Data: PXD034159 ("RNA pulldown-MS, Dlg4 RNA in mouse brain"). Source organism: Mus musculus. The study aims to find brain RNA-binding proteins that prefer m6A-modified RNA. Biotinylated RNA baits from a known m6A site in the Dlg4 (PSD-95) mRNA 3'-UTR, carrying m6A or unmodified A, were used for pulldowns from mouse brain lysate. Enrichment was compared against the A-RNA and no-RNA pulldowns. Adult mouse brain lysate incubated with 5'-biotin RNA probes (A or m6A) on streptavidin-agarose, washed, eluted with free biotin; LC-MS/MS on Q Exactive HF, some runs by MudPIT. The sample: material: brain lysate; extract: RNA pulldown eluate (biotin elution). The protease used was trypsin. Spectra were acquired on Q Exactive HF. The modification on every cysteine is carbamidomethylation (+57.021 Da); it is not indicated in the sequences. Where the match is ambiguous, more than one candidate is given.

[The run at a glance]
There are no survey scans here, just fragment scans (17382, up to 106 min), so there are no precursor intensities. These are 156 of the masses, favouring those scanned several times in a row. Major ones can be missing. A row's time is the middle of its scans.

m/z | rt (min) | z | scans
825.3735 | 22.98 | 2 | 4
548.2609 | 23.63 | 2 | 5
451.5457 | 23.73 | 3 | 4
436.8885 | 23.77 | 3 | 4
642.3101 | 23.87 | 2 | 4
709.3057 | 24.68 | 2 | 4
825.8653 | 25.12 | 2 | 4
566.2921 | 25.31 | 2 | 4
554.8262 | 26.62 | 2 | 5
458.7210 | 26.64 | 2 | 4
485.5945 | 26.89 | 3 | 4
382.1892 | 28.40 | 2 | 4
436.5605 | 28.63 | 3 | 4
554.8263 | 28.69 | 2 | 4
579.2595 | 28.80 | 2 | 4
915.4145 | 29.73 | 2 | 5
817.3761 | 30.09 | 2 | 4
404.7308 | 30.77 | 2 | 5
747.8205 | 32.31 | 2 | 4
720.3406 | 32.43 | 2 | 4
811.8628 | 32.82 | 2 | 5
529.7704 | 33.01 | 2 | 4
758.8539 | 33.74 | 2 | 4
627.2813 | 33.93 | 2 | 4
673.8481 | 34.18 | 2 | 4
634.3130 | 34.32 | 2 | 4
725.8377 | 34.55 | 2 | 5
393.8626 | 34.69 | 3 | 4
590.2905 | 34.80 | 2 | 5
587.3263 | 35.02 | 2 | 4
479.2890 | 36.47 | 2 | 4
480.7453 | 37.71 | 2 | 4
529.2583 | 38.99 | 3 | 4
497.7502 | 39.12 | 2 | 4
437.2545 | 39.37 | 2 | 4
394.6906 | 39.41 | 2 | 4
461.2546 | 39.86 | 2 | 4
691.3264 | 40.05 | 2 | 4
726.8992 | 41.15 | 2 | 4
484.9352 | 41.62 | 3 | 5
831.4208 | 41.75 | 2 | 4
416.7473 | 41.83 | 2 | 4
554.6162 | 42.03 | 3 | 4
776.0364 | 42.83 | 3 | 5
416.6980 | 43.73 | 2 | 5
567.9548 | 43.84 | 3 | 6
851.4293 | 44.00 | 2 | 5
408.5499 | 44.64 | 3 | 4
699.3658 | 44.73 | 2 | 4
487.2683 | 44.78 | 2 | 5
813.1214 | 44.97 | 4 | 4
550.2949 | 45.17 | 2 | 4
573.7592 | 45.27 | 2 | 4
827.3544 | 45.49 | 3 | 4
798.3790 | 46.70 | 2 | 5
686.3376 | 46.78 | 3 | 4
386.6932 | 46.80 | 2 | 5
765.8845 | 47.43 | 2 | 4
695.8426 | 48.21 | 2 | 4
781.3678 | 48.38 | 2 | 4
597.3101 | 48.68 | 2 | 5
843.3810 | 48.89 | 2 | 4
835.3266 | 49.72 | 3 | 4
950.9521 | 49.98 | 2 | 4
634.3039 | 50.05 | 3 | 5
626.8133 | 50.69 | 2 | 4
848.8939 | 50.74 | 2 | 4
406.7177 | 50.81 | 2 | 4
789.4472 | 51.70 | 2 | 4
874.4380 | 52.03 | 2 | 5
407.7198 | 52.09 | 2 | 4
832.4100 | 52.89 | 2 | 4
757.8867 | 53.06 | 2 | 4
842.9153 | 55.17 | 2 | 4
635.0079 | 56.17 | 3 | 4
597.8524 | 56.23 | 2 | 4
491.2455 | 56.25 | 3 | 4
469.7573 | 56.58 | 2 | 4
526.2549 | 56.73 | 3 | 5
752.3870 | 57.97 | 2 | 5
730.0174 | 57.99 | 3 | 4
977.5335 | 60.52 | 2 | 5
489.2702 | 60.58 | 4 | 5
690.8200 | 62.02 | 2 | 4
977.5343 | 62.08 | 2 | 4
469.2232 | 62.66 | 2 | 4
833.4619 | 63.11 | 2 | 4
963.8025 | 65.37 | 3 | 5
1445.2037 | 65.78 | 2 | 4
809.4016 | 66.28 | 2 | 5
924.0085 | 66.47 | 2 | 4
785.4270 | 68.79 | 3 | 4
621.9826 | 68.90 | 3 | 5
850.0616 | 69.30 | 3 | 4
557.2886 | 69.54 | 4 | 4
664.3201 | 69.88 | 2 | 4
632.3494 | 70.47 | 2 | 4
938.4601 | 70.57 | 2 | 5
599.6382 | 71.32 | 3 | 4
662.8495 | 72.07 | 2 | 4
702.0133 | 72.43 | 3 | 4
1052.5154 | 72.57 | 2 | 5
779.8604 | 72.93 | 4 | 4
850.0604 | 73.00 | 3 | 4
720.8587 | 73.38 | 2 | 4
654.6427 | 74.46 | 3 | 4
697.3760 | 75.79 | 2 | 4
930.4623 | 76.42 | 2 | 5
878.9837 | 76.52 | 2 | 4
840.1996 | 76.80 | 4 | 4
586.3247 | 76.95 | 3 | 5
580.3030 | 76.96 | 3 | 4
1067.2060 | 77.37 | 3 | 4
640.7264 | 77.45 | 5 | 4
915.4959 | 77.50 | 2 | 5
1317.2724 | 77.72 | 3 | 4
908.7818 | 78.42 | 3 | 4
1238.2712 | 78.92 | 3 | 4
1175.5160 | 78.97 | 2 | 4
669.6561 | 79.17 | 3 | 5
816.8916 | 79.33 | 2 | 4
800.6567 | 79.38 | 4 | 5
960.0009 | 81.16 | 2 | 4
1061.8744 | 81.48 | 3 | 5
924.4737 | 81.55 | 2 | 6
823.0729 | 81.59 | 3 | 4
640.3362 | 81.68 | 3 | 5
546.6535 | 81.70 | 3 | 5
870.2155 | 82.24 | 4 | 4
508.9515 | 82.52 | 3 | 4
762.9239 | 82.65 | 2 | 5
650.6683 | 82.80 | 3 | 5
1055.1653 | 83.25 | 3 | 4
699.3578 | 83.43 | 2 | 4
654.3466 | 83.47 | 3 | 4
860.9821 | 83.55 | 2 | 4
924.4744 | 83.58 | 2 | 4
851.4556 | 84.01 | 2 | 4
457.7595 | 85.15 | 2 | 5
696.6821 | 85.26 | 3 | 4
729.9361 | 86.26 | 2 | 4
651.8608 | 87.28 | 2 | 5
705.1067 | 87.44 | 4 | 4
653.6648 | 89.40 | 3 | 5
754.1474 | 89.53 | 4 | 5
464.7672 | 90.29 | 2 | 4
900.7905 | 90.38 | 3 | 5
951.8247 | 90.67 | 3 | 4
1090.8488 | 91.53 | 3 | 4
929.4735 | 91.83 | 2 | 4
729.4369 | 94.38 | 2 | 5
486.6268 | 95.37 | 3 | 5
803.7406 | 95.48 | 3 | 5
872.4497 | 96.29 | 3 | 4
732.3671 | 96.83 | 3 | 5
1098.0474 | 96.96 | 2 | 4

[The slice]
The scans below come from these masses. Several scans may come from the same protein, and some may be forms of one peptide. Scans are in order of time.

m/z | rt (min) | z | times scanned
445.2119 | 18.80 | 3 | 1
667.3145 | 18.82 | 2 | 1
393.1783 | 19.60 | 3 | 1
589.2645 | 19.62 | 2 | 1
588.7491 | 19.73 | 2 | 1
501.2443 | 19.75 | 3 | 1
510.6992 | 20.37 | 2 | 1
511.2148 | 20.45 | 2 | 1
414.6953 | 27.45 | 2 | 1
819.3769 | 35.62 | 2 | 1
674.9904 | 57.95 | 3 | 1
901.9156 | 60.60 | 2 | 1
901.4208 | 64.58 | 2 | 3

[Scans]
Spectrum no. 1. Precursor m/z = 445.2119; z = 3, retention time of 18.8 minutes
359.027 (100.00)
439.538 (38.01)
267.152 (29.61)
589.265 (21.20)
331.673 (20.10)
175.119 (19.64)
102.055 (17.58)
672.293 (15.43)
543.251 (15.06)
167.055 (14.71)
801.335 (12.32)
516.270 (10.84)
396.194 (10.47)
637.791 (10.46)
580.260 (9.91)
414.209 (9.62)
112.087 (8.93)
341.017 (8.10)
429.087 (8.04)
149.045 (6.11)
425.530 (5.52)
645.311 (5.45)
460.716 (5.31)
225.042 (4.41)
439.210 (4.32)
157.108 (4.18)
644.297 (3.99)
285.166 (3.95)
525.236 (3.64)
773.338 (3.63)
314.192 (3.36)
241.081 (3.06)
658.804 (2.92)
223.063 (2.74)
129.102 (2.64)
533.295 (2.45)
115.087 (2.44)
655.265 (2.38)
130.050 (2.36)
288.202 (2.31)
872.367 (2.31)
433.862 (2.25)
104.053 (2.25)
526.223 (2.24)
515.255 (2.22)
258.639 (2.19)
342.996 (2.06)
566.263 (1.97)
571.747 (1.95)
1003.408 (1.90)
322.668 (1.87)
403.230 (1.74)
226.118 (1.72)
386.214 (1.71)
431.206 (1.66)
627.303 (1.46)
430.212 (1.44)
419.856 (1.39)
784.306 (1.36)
Annotation: 175.119 [y1], 533.295 [y4], 267.152 [y4 2+], 331.673 [y5 2+], 396.194 [y6 2+], 460.716 [y7 2+], 525.236 [y8 2+], 589.265 [y9 2+], 285.166 [b2], 414.209 [b3], 543.251 [b4], 672.293 [b5], 801.335 [b6], 872.367 [b7], 1003.408 [b8], 580.260 [b9 2+], 157.108 [y1-H2O], 314.192 [y2-NH3], 516.270 [y4-NH3], 258.639 [y4-NH3 2+], 645.311 [y5-NH3], 322.668 [y5-H2O 2+], 526.223 [b4-NH3], 655.265 [b5-NH3], 784.306 [b6-NH3], 571.747 [b9-NH3 2+], 386.214 [a3], 515.255 [a4], 644.297 [a5], 773.338 [a6], 439.210 [precursor-H2O 3+], 439.538 [precursor-NH3 3+], 102.055 [Imm-E], 104.053 [Imm-M], 112.087 [Imm-R-NH3]
Proposed sequence: RQEEEEAMRR
How sure: near certain
Protein: YTH domain-containing family protein 3 (Ythdf3, Q8BYK6)

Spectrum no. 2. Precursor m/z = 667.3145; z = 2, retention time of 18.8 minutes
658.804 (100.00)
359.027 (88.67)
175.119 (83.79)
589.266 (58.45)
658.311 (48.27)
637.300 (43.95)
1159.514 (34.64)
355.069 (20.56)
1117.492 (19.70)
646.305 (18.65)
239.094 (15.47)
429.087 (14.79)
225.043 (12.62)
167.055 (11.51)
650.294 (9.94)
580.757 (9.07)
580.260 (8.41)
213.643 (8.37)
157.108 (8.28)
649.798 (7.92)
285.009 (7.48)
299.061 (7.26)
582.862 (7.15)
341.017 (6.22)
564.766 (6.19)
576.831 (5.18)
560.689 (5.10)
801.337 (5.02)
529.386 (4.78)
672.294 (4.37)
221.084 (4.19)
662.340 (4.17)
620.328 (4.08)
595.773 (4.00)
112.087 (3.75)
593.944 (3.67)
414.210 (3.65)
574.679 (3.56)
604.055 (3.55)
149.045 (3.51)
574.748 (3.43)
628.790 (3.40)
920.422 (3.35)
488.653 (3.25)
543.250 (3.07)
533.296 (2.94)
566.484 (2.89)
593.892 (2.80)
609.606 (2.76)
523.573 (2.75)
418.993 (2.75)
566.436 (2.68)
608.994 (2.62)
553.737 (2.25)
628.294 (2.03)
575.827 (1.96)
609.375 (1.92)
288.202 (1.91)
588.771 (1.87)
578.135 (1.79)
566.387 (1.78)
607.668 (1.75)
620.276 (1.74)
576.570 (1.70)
The same neutral mass as scan 1, in a different charge state and at about the same time. The peaks in common include that scan's b3, b4, b5, b6, b9 2+, y1, y4 and y9 2+.
Annotation: 175.119 [y1], 533.296 [y4], 662.340 [y5], 920.422 [y7], 589.266 [y9 2+], 414.210 [b3], 543.250 [b4], 672.294 [b5], 801.337 [b6], 1159.514 [b9], 580.260 [b9 2+], 157.108 [y1-H2O], 580.757 [y9-NH3 2+], 658.311 [precursor-H2O 2+], 658.804 [precursor-NH3 2+], 112.087 [Imm-R-NH3]
Proposed sequence: RQEEEEAMRR
How sure: near certain
Protein: YTH domain-containing family protein 3 (Ythdf3, Q8BYK6)

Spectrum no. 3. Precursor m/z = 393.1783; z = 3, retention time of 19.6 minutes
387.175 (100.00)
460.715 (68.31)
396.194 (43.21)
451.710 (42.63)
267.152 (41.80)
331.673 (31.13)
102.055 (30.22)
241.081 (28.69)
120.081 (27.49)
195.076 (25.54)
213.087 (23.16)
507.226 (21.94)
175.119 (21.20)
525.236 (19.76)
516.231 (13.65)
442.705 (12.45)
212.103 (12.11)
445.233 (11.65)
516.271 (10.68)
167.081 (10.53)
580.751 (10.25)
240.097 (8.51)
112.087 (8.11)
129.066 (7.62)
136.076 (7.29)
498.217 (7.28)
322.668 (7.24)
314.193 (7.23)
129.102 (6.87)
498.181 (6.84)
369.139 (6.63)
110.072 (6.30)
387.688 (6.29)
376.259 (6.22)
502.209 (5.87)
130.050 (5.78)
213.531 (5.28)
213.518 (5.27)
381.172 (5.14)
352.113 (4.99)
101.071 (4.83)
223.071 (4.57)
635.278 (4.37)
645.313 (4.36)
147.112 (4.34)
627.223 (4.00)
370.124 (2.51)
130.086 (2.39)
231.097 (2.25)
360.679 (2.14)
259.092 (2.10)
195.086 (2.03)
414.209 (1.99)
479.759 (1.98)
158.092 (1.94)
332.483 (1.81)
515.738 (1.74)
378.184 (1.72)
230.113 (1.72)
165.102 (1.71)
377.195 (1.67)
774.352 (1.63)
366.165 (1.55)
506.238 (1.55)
Compared with scan 1, the neutral mass is about 156.10 Da lighter. Shared peaks include scan 1's y1, y4 2+, y5 2+, y6 2+, y7 2+ and y8 2+. Shifted by that mass, divided by the ion's charge: that scan's b9 2+ to 502.209 (b8 2+ here).
Annotation: 175.119 [y1], 267.152 [y4 2+], 331.673 [y5 2+], 396.194 [y6 2+], 460.715 [y7 2+], 525.236 [y8 2+], 502.209 [b8 2+], 158.092 [y1-NH3], 314.193 [y2-NH3], 445.233 [y3-NH3], 516.271 [y4-NH3], 645.313 [y5-NH3], 322.668 [y5-H2O 2+], 774.352 [y6-NH3], 451.710 [y7-H2O 2+], 516.231 [y8-H2O 2+], 240.097 [b2-H2O], 241.081 [b2-NH3], 369.139 [b3-H2O], 370.124 [b3-NH3], 498.181 [b4-H2O], 627.223 [b5-H2O], 101.071 [a1], 230.113 [a2], 387.175 [precursor-H2O 3+], 231.097 [int. EE-CO], 259.092 [int. EE], 102.055 [Imm-E], 112.087 [Imm-R-NH3]
Proposed sequence: QEEEEAMRR
How sure: near certain
Protein: YTH domain-containing family protein 3 (Ythdf3, Q8BYK6)

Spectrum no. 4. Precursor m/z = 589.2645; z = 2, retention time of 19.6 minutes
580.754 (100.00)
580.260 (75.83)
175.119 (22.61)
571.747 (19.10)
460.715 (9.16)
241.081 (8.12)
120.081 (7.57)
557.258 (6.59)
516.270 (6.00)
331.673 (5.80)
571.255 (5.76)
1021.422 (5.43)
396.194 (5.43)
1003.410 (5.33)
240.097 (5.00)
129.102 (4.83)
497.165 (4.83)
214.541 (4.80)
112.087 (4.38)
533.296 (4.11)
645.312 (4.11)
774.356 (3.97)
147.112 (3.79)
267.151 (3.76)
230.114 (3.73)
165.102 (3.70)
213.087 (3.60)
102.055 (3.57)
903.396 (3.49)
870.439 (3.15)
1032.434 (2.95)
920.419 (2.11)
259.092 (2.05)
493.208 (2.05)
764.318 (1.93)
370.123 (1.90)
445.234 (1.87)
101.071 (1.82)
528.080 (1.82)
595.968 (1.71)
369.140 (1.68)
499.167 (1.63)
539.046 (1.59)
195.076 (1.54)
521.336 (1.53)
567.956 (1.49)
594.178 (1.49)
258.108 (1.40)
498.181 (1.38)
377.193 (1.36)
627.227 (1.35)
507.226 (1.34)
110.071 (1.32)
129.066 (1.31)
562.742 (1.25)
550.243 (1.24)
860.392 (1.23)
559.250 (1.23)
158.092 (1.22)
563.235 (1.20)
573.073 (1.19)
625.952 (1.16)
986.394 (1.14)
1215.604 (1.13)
Same neutral mass as scan 3, at another charge and at about the same time. Shared peaks include scan 3's y1, y4 2+, y5 2+, y6 2+ and y7 2+.
Annotation: 175.119 [y1], 533.296 [y4], 267.151 [y4 2+], 331.673 [y5 2+], 396.194 [y6 2+], 920.419 [y7], 460.715 [y7 2+], 258.108 [b2], 1003.410 [b8], 158.092 [y1-NH3], 445.234 [y3-NH3], 516.270 [y4-NH3], 645.312 [y5-NH3], 774.356 [y6-NH3], 903.396 [y7-NH3], 1032.434 [y8-NH3], 240.097 [b2-H2O], 241.081 [b2-NH3], 369.140 [b3-H2O], 370.123 [b3-NH3], 498.181 [b4-H2O], 499.167 [b4-NH3], 627.227 [b5-H2O], 986.394 [b8-NH3], 493.208 [b8-H2O 2+], 101.071 [a1], 230.114 [a2], 580.260 [precursor-H2O 2+], 580.754 [precursor-NH3 2+], 259.092 [int. EE], 102.055 [Imm-E], 112.087 [Imm-R-NH3]
Proposed sequence: QEEEEAMRR
How sure: near certain
Protein: YTH domain-containing family protein 3 (Ythdf3, Q8BYK6)

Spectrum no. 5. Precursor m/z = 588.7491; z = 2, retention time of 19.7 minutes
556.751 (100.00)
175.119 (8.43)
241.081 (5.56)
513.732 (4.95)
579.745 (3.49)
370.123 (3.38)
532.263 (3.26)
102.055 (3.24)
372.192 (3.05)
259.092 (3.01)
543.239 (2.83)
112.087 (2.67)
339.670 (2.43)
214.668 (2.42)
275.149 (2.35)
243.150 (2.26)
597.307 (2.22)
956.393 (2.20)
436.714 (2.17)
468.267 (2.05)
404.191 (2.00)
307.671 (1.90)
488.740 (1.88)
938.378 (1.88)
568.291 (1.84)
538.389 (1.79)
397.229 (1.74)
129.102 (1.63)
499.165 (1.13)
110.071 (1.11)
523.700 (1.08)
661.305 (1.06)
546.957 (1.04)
Annotation: 175.119 [y1], 275.149 [y4 2+], 339.670 [y5 2+], 404.191 [y6 2+], 241.081 [b2], 370.123 [b3], 499.165 [b4], 532.263 [y4-NH3], 243.150 [y4-CH4SO 2+], 661.305 [y5-NH3], 307.671 [y5-CH4SO 2+], 372.192 [y6-CH4SO 2+], 938.378 [b8-CH4SO], 556.751 [precursor-CH4SO 2+], 579.745 [precursor-H2O 2+], 102.055 [Imm-E], 112.087 [Imm-R-NH3]
Proposed sequence: [-17.0265]-QEEEEAM[+15.9949]RR
How sure: near certain
Protein: YTH domain-containing family protein 3 (Ythdf3, Q8BYK6)

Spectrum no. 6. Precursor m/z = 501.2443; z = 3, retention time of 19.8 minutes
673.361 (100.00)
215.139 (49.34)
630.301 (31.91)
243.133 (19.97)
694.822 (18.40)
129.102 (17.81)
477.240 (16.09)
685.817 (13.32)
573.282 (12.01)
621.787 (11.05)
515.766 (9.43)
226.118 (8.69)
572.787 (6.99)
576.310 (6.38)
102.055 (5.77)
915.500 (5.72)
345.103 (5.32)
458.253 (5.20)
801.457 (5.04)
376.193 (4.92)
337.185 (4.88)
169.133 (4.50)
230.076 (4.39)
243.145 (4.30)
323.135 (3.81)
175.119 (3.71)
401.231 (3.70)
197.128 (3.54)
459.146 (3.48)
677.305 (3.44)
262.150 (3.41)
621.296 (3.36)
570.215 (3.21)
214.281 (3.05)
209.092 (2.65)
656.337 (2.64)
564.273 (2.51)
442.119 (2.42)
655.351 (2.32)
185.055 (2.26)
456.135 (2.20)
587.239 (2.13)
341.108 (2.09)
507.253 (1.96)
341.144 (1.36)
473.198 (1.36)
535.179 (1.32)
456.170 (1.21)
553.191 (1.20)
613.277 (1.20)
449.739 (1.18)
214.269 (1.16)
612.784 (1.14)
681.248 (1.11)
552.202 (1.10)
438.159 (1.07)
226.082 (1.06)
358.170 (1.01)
Annotation: 175.119 [y1], 262.150 [y2], 376.193 [y3], 477.240 [y4], 576.310 [y5], 673.361 [y6], 337.185 [y6 2+], 801.457 [y7], 401.231 [y7 2+], 915.500 [y8], 458.253 [y8 2+], 515.766 [y9 2+], 572.787 [y10 2+], 630.301 [y11 2+], 694.822 [y12 2+], 243.133 [b2], 655.351 [y6-H2O], 656.337 [y6-NH3], 449.739 [y8-NH3 2+], 507.253 [y9-NH3 2+], 564.273 [y10-NH3 2+], 621.296 [y11-H2O 2+], 621.787 [y11-NH3 2+], 685.817 [y12-H2O 2+], 215.139 [a2], 169.133 [int. PV-CO], 197.128 [int. PV], 230.076 [int. N[+0.9840]N], 243.145 [int. NK], 345.103 [int. N[+0.9840]ND], 358.170 [int. DNK], 459.146 [int. N[+0.9840]NDN], 102.055 [Imm-E]
Proposed sequence: LEN[+0.9840]NDNKPVTNSR
How sure: toss-up
Lower-ranked matches: LENN[+0.9840]DNKPVTNSR [long shot]
Positional isomers that this scan does not fully resolve.
Protein: YTH domain-containing family protein 3 (Ythdf3, Q8BYK6) (or a close relative)

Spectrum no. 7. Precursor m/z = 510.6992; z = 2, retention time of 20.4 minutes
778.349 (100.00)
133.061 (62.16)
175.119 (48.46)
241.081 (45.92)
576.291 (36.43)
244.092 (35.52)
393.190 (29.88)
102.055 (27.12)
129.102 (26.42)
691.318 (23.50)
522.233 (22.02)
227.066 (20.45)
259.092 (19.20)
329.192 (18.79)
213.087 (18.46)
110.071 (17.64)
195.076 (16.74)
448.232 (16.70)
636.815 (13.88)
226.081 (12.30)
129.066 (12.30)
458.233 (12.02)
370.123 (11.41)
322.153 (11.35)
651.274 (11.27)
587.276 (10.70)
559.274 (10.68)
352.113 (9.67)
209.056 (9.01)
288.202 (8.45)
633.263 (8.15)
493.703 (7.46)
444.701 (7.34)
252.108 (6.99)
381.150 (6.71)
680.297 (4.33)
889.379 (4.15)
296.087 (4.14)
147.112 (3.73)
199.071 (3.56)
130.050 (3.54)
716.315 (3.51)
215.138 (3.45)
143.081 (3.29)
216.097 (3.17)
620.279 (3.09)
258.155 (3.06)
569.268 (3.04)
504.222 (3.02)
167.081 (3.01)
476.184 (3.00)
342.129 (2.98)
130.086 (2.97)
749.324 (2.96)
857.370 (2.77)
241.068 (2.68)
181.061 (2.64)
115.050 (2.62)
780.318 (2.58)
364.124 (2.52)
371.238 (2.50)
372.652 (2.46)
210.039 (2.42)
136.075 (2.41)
Compared with scan 5, the neutral mass is about 156.10 Da lighter. Shared peaks include scan 5's b2, b3 and y1.
Annotation: 175.119 [y1], 322.153 [y2], 393.190 [y3], 522.233 [y4], 651.274 [y5], 780.318 [y6], 241.081 [b2], 370.123 [b3], 258.155 [y2-CH4SO], 329.192 [y3-CH4SO], 458.233 [y4-CH4SO], 504.222 [y4-H2O], 587.276 [y5-CH4SO], 633.263 [y5-H2O], 716.315 [y6-CH4SO], 352.113 [b3-H2O], 213.087 [a2], 342.129 [a3], 102.055 [Imm-E]
Proposed sequence: [-17.0265]-QEEEEAM[+15.9949]R
How sure: near certain
Protein: YTH domain-containing family protein 3 (Ythdf3, Q8BYK6)

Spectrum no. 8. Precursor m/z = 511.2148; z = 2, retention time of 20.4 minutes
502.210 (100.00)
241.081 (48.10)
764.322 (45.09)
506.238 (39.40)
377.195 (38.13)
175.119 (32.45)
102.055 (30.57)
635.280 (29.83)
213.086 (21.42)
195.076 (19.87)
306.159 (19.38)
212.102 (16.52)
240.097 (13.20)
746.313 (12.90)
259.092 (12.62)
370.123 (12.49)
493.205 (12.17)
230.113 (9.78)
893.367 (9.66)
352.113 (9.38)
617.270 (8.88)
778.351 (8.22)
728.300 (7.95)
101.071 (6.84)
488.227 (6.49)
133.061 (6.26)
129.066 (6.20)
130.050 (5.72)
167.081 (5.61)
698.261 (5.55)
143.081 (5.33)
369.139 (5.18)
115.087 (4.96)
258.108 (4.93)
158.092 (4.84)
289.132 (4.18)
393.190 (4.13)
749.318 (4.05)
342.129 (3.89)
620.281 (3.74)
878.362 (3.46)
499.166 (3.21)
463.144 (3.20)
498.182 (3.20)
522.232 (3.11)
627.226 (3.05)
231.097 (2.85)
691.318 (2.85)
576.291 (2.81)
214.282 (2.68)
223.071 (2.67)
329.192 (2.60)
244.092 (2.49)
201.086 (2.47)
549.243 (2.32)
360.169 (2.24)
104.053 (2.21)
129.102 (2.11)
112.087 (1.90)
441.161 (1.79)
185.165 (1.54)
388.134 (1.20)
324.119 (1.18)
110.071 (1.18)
Against scan 4, this peptide measures about 156.10 Da lighter. Recurring here: scan 4's b2 and y1. Moved by the same mass: that scan's y4 to 377.195 (y3 here), y7 to 764.322 (y6 here).
Annotation: 175.119 [y1], 306.159 [y2], 377.195 [y3], 506.238 [y4], 635.280 [y5], 764.322 [y6], 893.367 [y7], 258.108 [b2], 158.092 [y1-NH3], 289.132 [y2-NH3], 360.169 [y3-NH3], 488.227 [y4-H2O], 617.270 [y5-H2O], 746.313 [y6-H2O], 240.097 [b2-H2O], 241.081 [b2-NH3], 369.139 [b3-H2O], 370.123 [b3-NH3], 498.182 [b4-H2O], 499.166 [b4-NH3], 627.226 [b5-H2O], 698.261 [b6-H2O], 101.071 [a1], 230.113 [a2], 502.210 [precursor-H2O 2+], 201.086 [int. EA], 231.097 [int. EE-CO], 259.092 [int. EE], 388.134 [int. EEE], 102.055 [Imm-E], 104.053 [Imm-M], 112.087 [Imm-R-NH3]
Proposed sequence: QEEEEAMR
How sure: near certain
Protein: YTH domain-containing family protein 3 (Ythdf3, Q8BYK6)

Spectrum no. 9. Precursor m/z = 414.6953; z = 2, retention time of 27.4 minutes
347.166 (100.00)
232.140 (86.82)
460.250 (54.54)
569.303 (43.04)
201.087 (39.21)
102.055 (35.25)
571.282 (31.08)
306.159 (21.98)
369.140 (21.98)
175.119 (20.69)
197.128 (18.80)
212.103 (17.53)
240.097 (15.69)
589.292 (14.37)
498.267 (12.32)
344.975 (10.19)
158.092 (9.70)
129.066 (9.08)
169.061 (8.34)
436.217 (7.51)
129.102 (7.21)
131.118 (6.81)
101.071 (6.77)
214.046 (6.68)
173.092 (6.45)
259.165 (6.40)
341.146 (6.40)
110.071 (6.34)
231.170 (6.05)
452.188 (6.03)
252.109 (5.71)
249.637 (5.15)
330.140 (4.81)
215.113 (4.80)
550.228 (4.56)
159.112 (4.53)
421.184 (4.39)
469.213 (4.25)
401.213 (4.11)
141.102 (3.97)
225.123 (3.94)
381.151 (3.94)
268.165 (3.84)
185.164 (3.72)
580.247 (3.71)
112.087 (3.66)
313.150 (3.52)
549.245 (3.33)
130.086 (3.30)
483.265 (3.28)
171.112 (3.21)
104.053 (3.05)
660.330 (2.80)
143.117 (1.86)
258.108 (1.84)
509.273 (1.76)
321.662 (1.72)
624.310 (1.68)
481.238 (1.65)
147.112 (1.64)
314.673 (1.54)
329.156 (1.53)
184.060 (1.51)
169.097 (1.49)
Annotation: 175.119 [y1], 232.140 [y2], 347.166 [y3], 460.250 [y4], 589.292 [y5], 660.330 [y6], 169.061 [b2], 240.097 [b3], 369.140 [b4], 158.092 [y1-NH3], 215.113 [y2-NH3], 329.156 [y3-H2O], 330.140 [y3-NH3], 571.282 [y5-H2O], 321.662 [y6-H2O 2+], 212.103 [a3], 341.146 [a4], 129.066 [int. GA], 173.092 [int. AE-CO], 201.087 [int. AE], 258.108 [int. GAE], 101.071 [Imm-Q], 102.055 [Imm-E], 112.087 [Imm-R-NH3]
Proposed sequence: [-17.0265]-QGAEIDGR
How sure: near certain
Protein: Nucleolin (Ncl, P09405)

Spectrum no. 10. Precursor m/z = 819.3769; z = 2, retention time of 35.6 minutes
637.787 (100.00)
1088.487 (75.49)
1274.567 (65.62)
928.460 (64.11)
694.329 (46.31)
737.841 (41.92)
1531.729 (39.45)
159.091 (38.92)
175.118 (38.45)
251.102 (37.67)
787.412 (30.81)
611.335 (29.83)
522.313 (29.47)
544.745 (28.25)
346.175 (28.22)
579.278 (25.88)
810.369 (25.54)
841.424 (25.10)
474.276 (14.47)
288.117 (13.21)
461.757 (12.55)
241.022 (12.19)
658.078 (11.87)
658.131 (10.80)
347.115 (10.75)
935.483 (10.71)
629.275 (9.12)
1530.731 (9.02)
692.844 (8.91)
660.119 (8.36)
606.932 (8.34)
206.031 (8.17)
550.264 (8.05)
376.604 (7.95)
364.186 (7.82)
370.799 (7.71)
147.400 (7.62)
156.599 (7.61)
Annotation: 175.118 [y1], 474.276 [y4], 611.335 [y5], 841.424 [y7], 928.460 [y8], 1088.487 [y9], 544.745 [y9 2+], 1274.567 [y10], 637.787 [y10 2+], 694.329 [y11 2+], 737.841 [y12 2+], 251.102 [b2], 364.186 [b3], 550.264 [b4], 629.275 [y10-NH3 2+], 346.175 [b3-H2O], 810.369 [precursor-H2O 2+], 347.115 [int. WC], 159.091 [Imm-W]
Proposed sequence: YSIWCSTEHGNKR
How sure: near certain
Protein: YTH domain-containing family protein 3 (Ythdf3, Q8BYK6) (or a close relative)

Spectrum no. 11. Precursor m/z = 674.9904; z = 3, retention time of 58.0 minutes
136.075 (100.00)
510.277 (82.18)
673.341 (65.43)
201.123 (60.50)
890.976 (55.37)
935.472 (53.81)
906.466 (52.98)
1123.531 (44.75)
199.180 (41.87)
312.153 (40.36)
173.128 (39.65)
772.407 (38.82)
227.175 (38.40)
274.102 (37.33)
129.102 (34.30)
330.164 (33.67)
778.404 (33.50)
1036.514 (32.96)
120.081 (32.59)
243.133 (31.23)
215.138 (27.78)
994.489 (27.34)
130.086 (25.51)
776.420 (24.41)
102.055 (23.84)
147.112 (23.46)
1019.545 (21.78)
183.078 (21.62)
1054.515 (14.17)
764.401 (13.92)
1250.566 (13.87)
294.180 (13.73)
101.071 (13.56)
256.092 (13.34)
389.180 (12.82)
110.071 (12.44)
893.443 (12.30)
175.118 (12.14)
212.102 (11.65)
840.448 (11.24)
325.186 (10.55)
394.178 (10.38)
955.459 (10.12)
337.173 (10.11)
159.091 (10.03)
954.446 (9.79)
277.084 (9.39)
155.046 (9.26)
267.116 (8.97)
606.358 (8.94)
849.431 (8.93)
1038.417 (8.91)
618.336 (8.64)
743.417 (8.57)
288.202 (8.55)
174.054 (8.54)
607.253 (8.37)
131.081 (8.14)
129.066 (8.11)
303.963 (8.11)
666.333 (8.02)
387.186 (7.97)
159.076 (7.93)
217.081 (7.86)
Annotation: 175.118 [y1], 510.277 [y4], 673.341 [y5], 337.173 [y5 2+], 772.407 [y6], 935.472 [y7], 1036.514 [y8], 159.076 [b2], 274.102 [b3], 387.186 [b4], 256.092 [b3-H2O], 131.081 [a2], 325.186 [int. PNL], 102.055 [Imm-E], 110.071 [Imm-H], 136.075 [Imm-Y]
Proposed sequence: ASDIM[+15.9949]EPNLTYVYPHTR
How sure: near certain
Protein: H(+)/Cl(-) exchange transporter 6 (Clcn6, O35454)
Likely co-fragmented peptide: LLETESFQLNR (2+, m/z 675.36): 227.175 [b2], 764.401 [y6], 893.443 [y7], 994.489 [y8], 1123.531 [y9]

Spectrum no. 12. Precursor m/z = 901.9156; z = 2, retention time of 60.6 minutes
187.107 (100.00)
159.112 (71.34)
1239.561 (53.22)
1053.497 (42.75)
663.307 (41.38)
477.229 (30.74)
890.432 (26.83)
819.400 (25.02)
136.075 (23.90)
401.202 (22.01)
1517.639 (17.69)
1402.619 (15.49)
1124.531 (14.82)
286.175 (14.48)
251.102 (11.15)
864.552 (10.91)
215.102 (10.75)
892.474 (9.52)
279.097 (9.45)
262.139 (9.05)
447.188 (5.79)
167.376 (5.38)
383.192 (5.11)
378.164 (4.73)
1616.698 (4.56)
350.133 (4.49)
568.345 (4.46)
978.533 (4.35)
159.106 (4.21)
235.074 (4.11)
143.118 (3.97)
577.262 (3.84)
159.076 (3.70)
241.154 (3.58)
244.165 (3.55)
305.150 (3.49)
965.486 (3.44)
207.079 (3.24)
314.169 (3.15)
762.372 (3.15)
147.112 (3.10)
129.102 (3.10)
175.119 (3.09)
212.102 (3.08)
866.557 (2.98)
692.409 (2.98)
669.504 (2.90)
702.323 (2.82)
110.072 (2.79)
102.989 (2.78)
Annotation: 147.112 [y1], 262.139 [y2], 477.229 [y4], 663.307 [y5], 762.372 [y6], 819.400 [y7], 890.432 [y8], 1053.497 [y9], 1124.531 [y10], 1239.561 [y11], 1402.619 [y12], 1517.639 [y13], 187.107 [b2], 286.175 [b3], 401.202 [b4], 129.102 [y1-H2O], 383.192 [b4-H2O], 159.112 [a2], 215.102 [int. VD], 251.102 [int. DY-CO], 279.097 [int. DY], 314.169 [int. VVD], 350.133 [int. YN[+0.9840]A], 378.164 [int. VDY], 136.075 [Imm-Y]
Proposed sequence: SVVDYN[+0.9840]AYAGVWSQDK
How sure: near certain
Protein: YTH domain-containing family protein 3 (Ythdf3, Q8BYK6)

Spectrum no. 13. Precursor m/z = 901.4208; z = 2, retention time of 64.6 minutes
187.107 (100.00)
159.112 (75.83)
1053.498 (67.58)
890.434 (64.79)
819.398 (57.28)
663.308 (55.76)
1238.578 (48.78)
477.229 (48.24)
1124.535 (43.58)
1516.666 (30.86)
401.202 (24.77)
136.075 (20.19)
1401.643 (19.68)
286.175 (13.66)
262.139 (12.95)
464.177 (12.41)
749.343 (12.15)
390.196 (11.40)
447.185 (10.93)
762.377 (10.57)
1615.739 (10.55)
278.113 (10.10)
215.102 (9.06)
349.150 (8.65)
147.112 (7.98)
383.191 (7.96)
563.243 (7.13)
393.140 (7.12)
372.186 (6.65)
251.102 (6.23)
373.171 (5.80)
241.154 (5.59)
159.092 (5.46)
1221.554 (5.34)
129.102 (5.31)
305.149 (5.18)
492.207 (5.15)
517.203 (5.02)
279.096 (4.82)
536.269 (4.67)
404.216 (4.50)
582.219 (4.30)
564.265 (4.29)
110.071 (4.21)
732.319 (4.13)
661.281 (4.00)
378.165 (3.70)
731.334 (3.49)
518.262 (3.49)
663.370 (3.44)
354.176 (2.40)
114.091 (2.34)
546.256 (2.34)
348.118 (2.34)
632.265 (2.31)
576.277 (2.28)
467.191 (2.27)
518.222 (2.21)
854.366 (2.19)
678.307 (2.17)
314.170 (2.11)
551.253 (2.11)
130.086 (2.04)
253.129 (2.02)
Relative to scan 12, the neutral mass is about 0.99 Da lighter. Shared peaks include scan 12's y2, y4, y5, y6, y7, y8, y9 and y10. Shifted by that mass: that scan's y11 to 1238.578, y12 to 1401.643, y13 to 1516.666.
Annotation: 147.112 [y1], 262.139 [y2], 390.196 [y3], 477.229 [y4], 663.308 [y5], 762.377 [y6], 819.398 [y7], 890.434 [y8], 1053.498 [y9], 1124.535 [y10], 1238.578 [y11], 1401.643 [y12], 1516.666 [y13], 1615.739 [y14], 187.107 [b2], 286.175 [b3], 401.202 [b4], 564.265 [b5], 678.307 [b6], 749.343 [b7], 129.102 [y1-H2O], 130.086 [y1-NH3], 372.186 [y3-H2O], 373.171 [y3-NH3], 1221.554 [y11-NH3], 383.191 [b4-H2O], 546.256 [b5-H2O], 661.281 [b6-NH3], 731.334 [b7-H2O], 732.319 [b7-NH3], 159.112 [a2], 536.269 [a5], 215.102 [int. VD], 251.102 [int. DY-CO], 278.113 [int. YN], 279.096 [int. DY], 314.170 [int. VVD], 349.150 [int. YNA], 378.165 [int. VDY], 393.140 [int. DYN], 464.177 [int. DYNA], 492.207 [int. VDYN], 517.203 [int. WSQD], 136.075 [Imm-Y], 159.092 [Imm-W]
Proposed sequence: SVVDYNAYAGVWSQDK
How sure: near certain
Protein: YTH domain-containing family protein 3 (Ythdf3, Q8BYK6)

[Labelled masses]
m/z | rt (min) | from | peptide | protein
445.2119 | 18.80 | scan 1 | RQEEEEAMRR | Ythdf3
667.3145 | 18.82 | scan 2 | RQEEEEAMRR | Ythdf3
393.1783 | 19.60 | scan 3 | QEEEEAMRR | Ythdf3
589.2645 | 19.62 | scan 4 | QEEEEAMRR | Ythdf3
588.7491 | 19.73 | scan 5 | [-17.0265]-QEEEEAM[+15.9949]RR | Ythdf3
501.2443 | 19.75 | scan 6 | LEN[+0.9840]NDNKPVTNSR (site uncertain) | Ythdf3 (or a close relative)
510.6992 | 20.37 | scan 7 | [-17.0265]-QEEEEAM[+15.9949]R | Ythdf3
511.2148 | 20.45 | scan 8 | QEEEEAMR | Ythdf3
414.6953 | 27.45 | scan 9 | [-17.0265]-QGAEIDGR | Ncl
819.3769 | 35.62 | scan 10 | YSIWCSTEHGNKR | Ythdf3 (or a close relative)
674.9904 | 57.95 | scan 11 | ASDIM[+15.9949]EPNLTYVYPHTR | Clcn6
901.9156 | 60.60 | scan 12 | SVVDYN[+0.9840]AYAGVWSQDK | Ythdf3
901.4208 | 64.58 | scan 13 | SVVDYNAYAGVWSQDK | Ythdf3

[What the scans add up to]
- Scans 1, 2, 3, 4, 5, 6, 7, 8, 10, 12 and 13: 6 peptides of YTH domain-containing family protein 3 (Ythdf3, Q8BYK6). These scans cover residues 435-447, 481-496, 521-533 and 569-578 of its 585 residues. 2 of the peptides could also come from a close relative.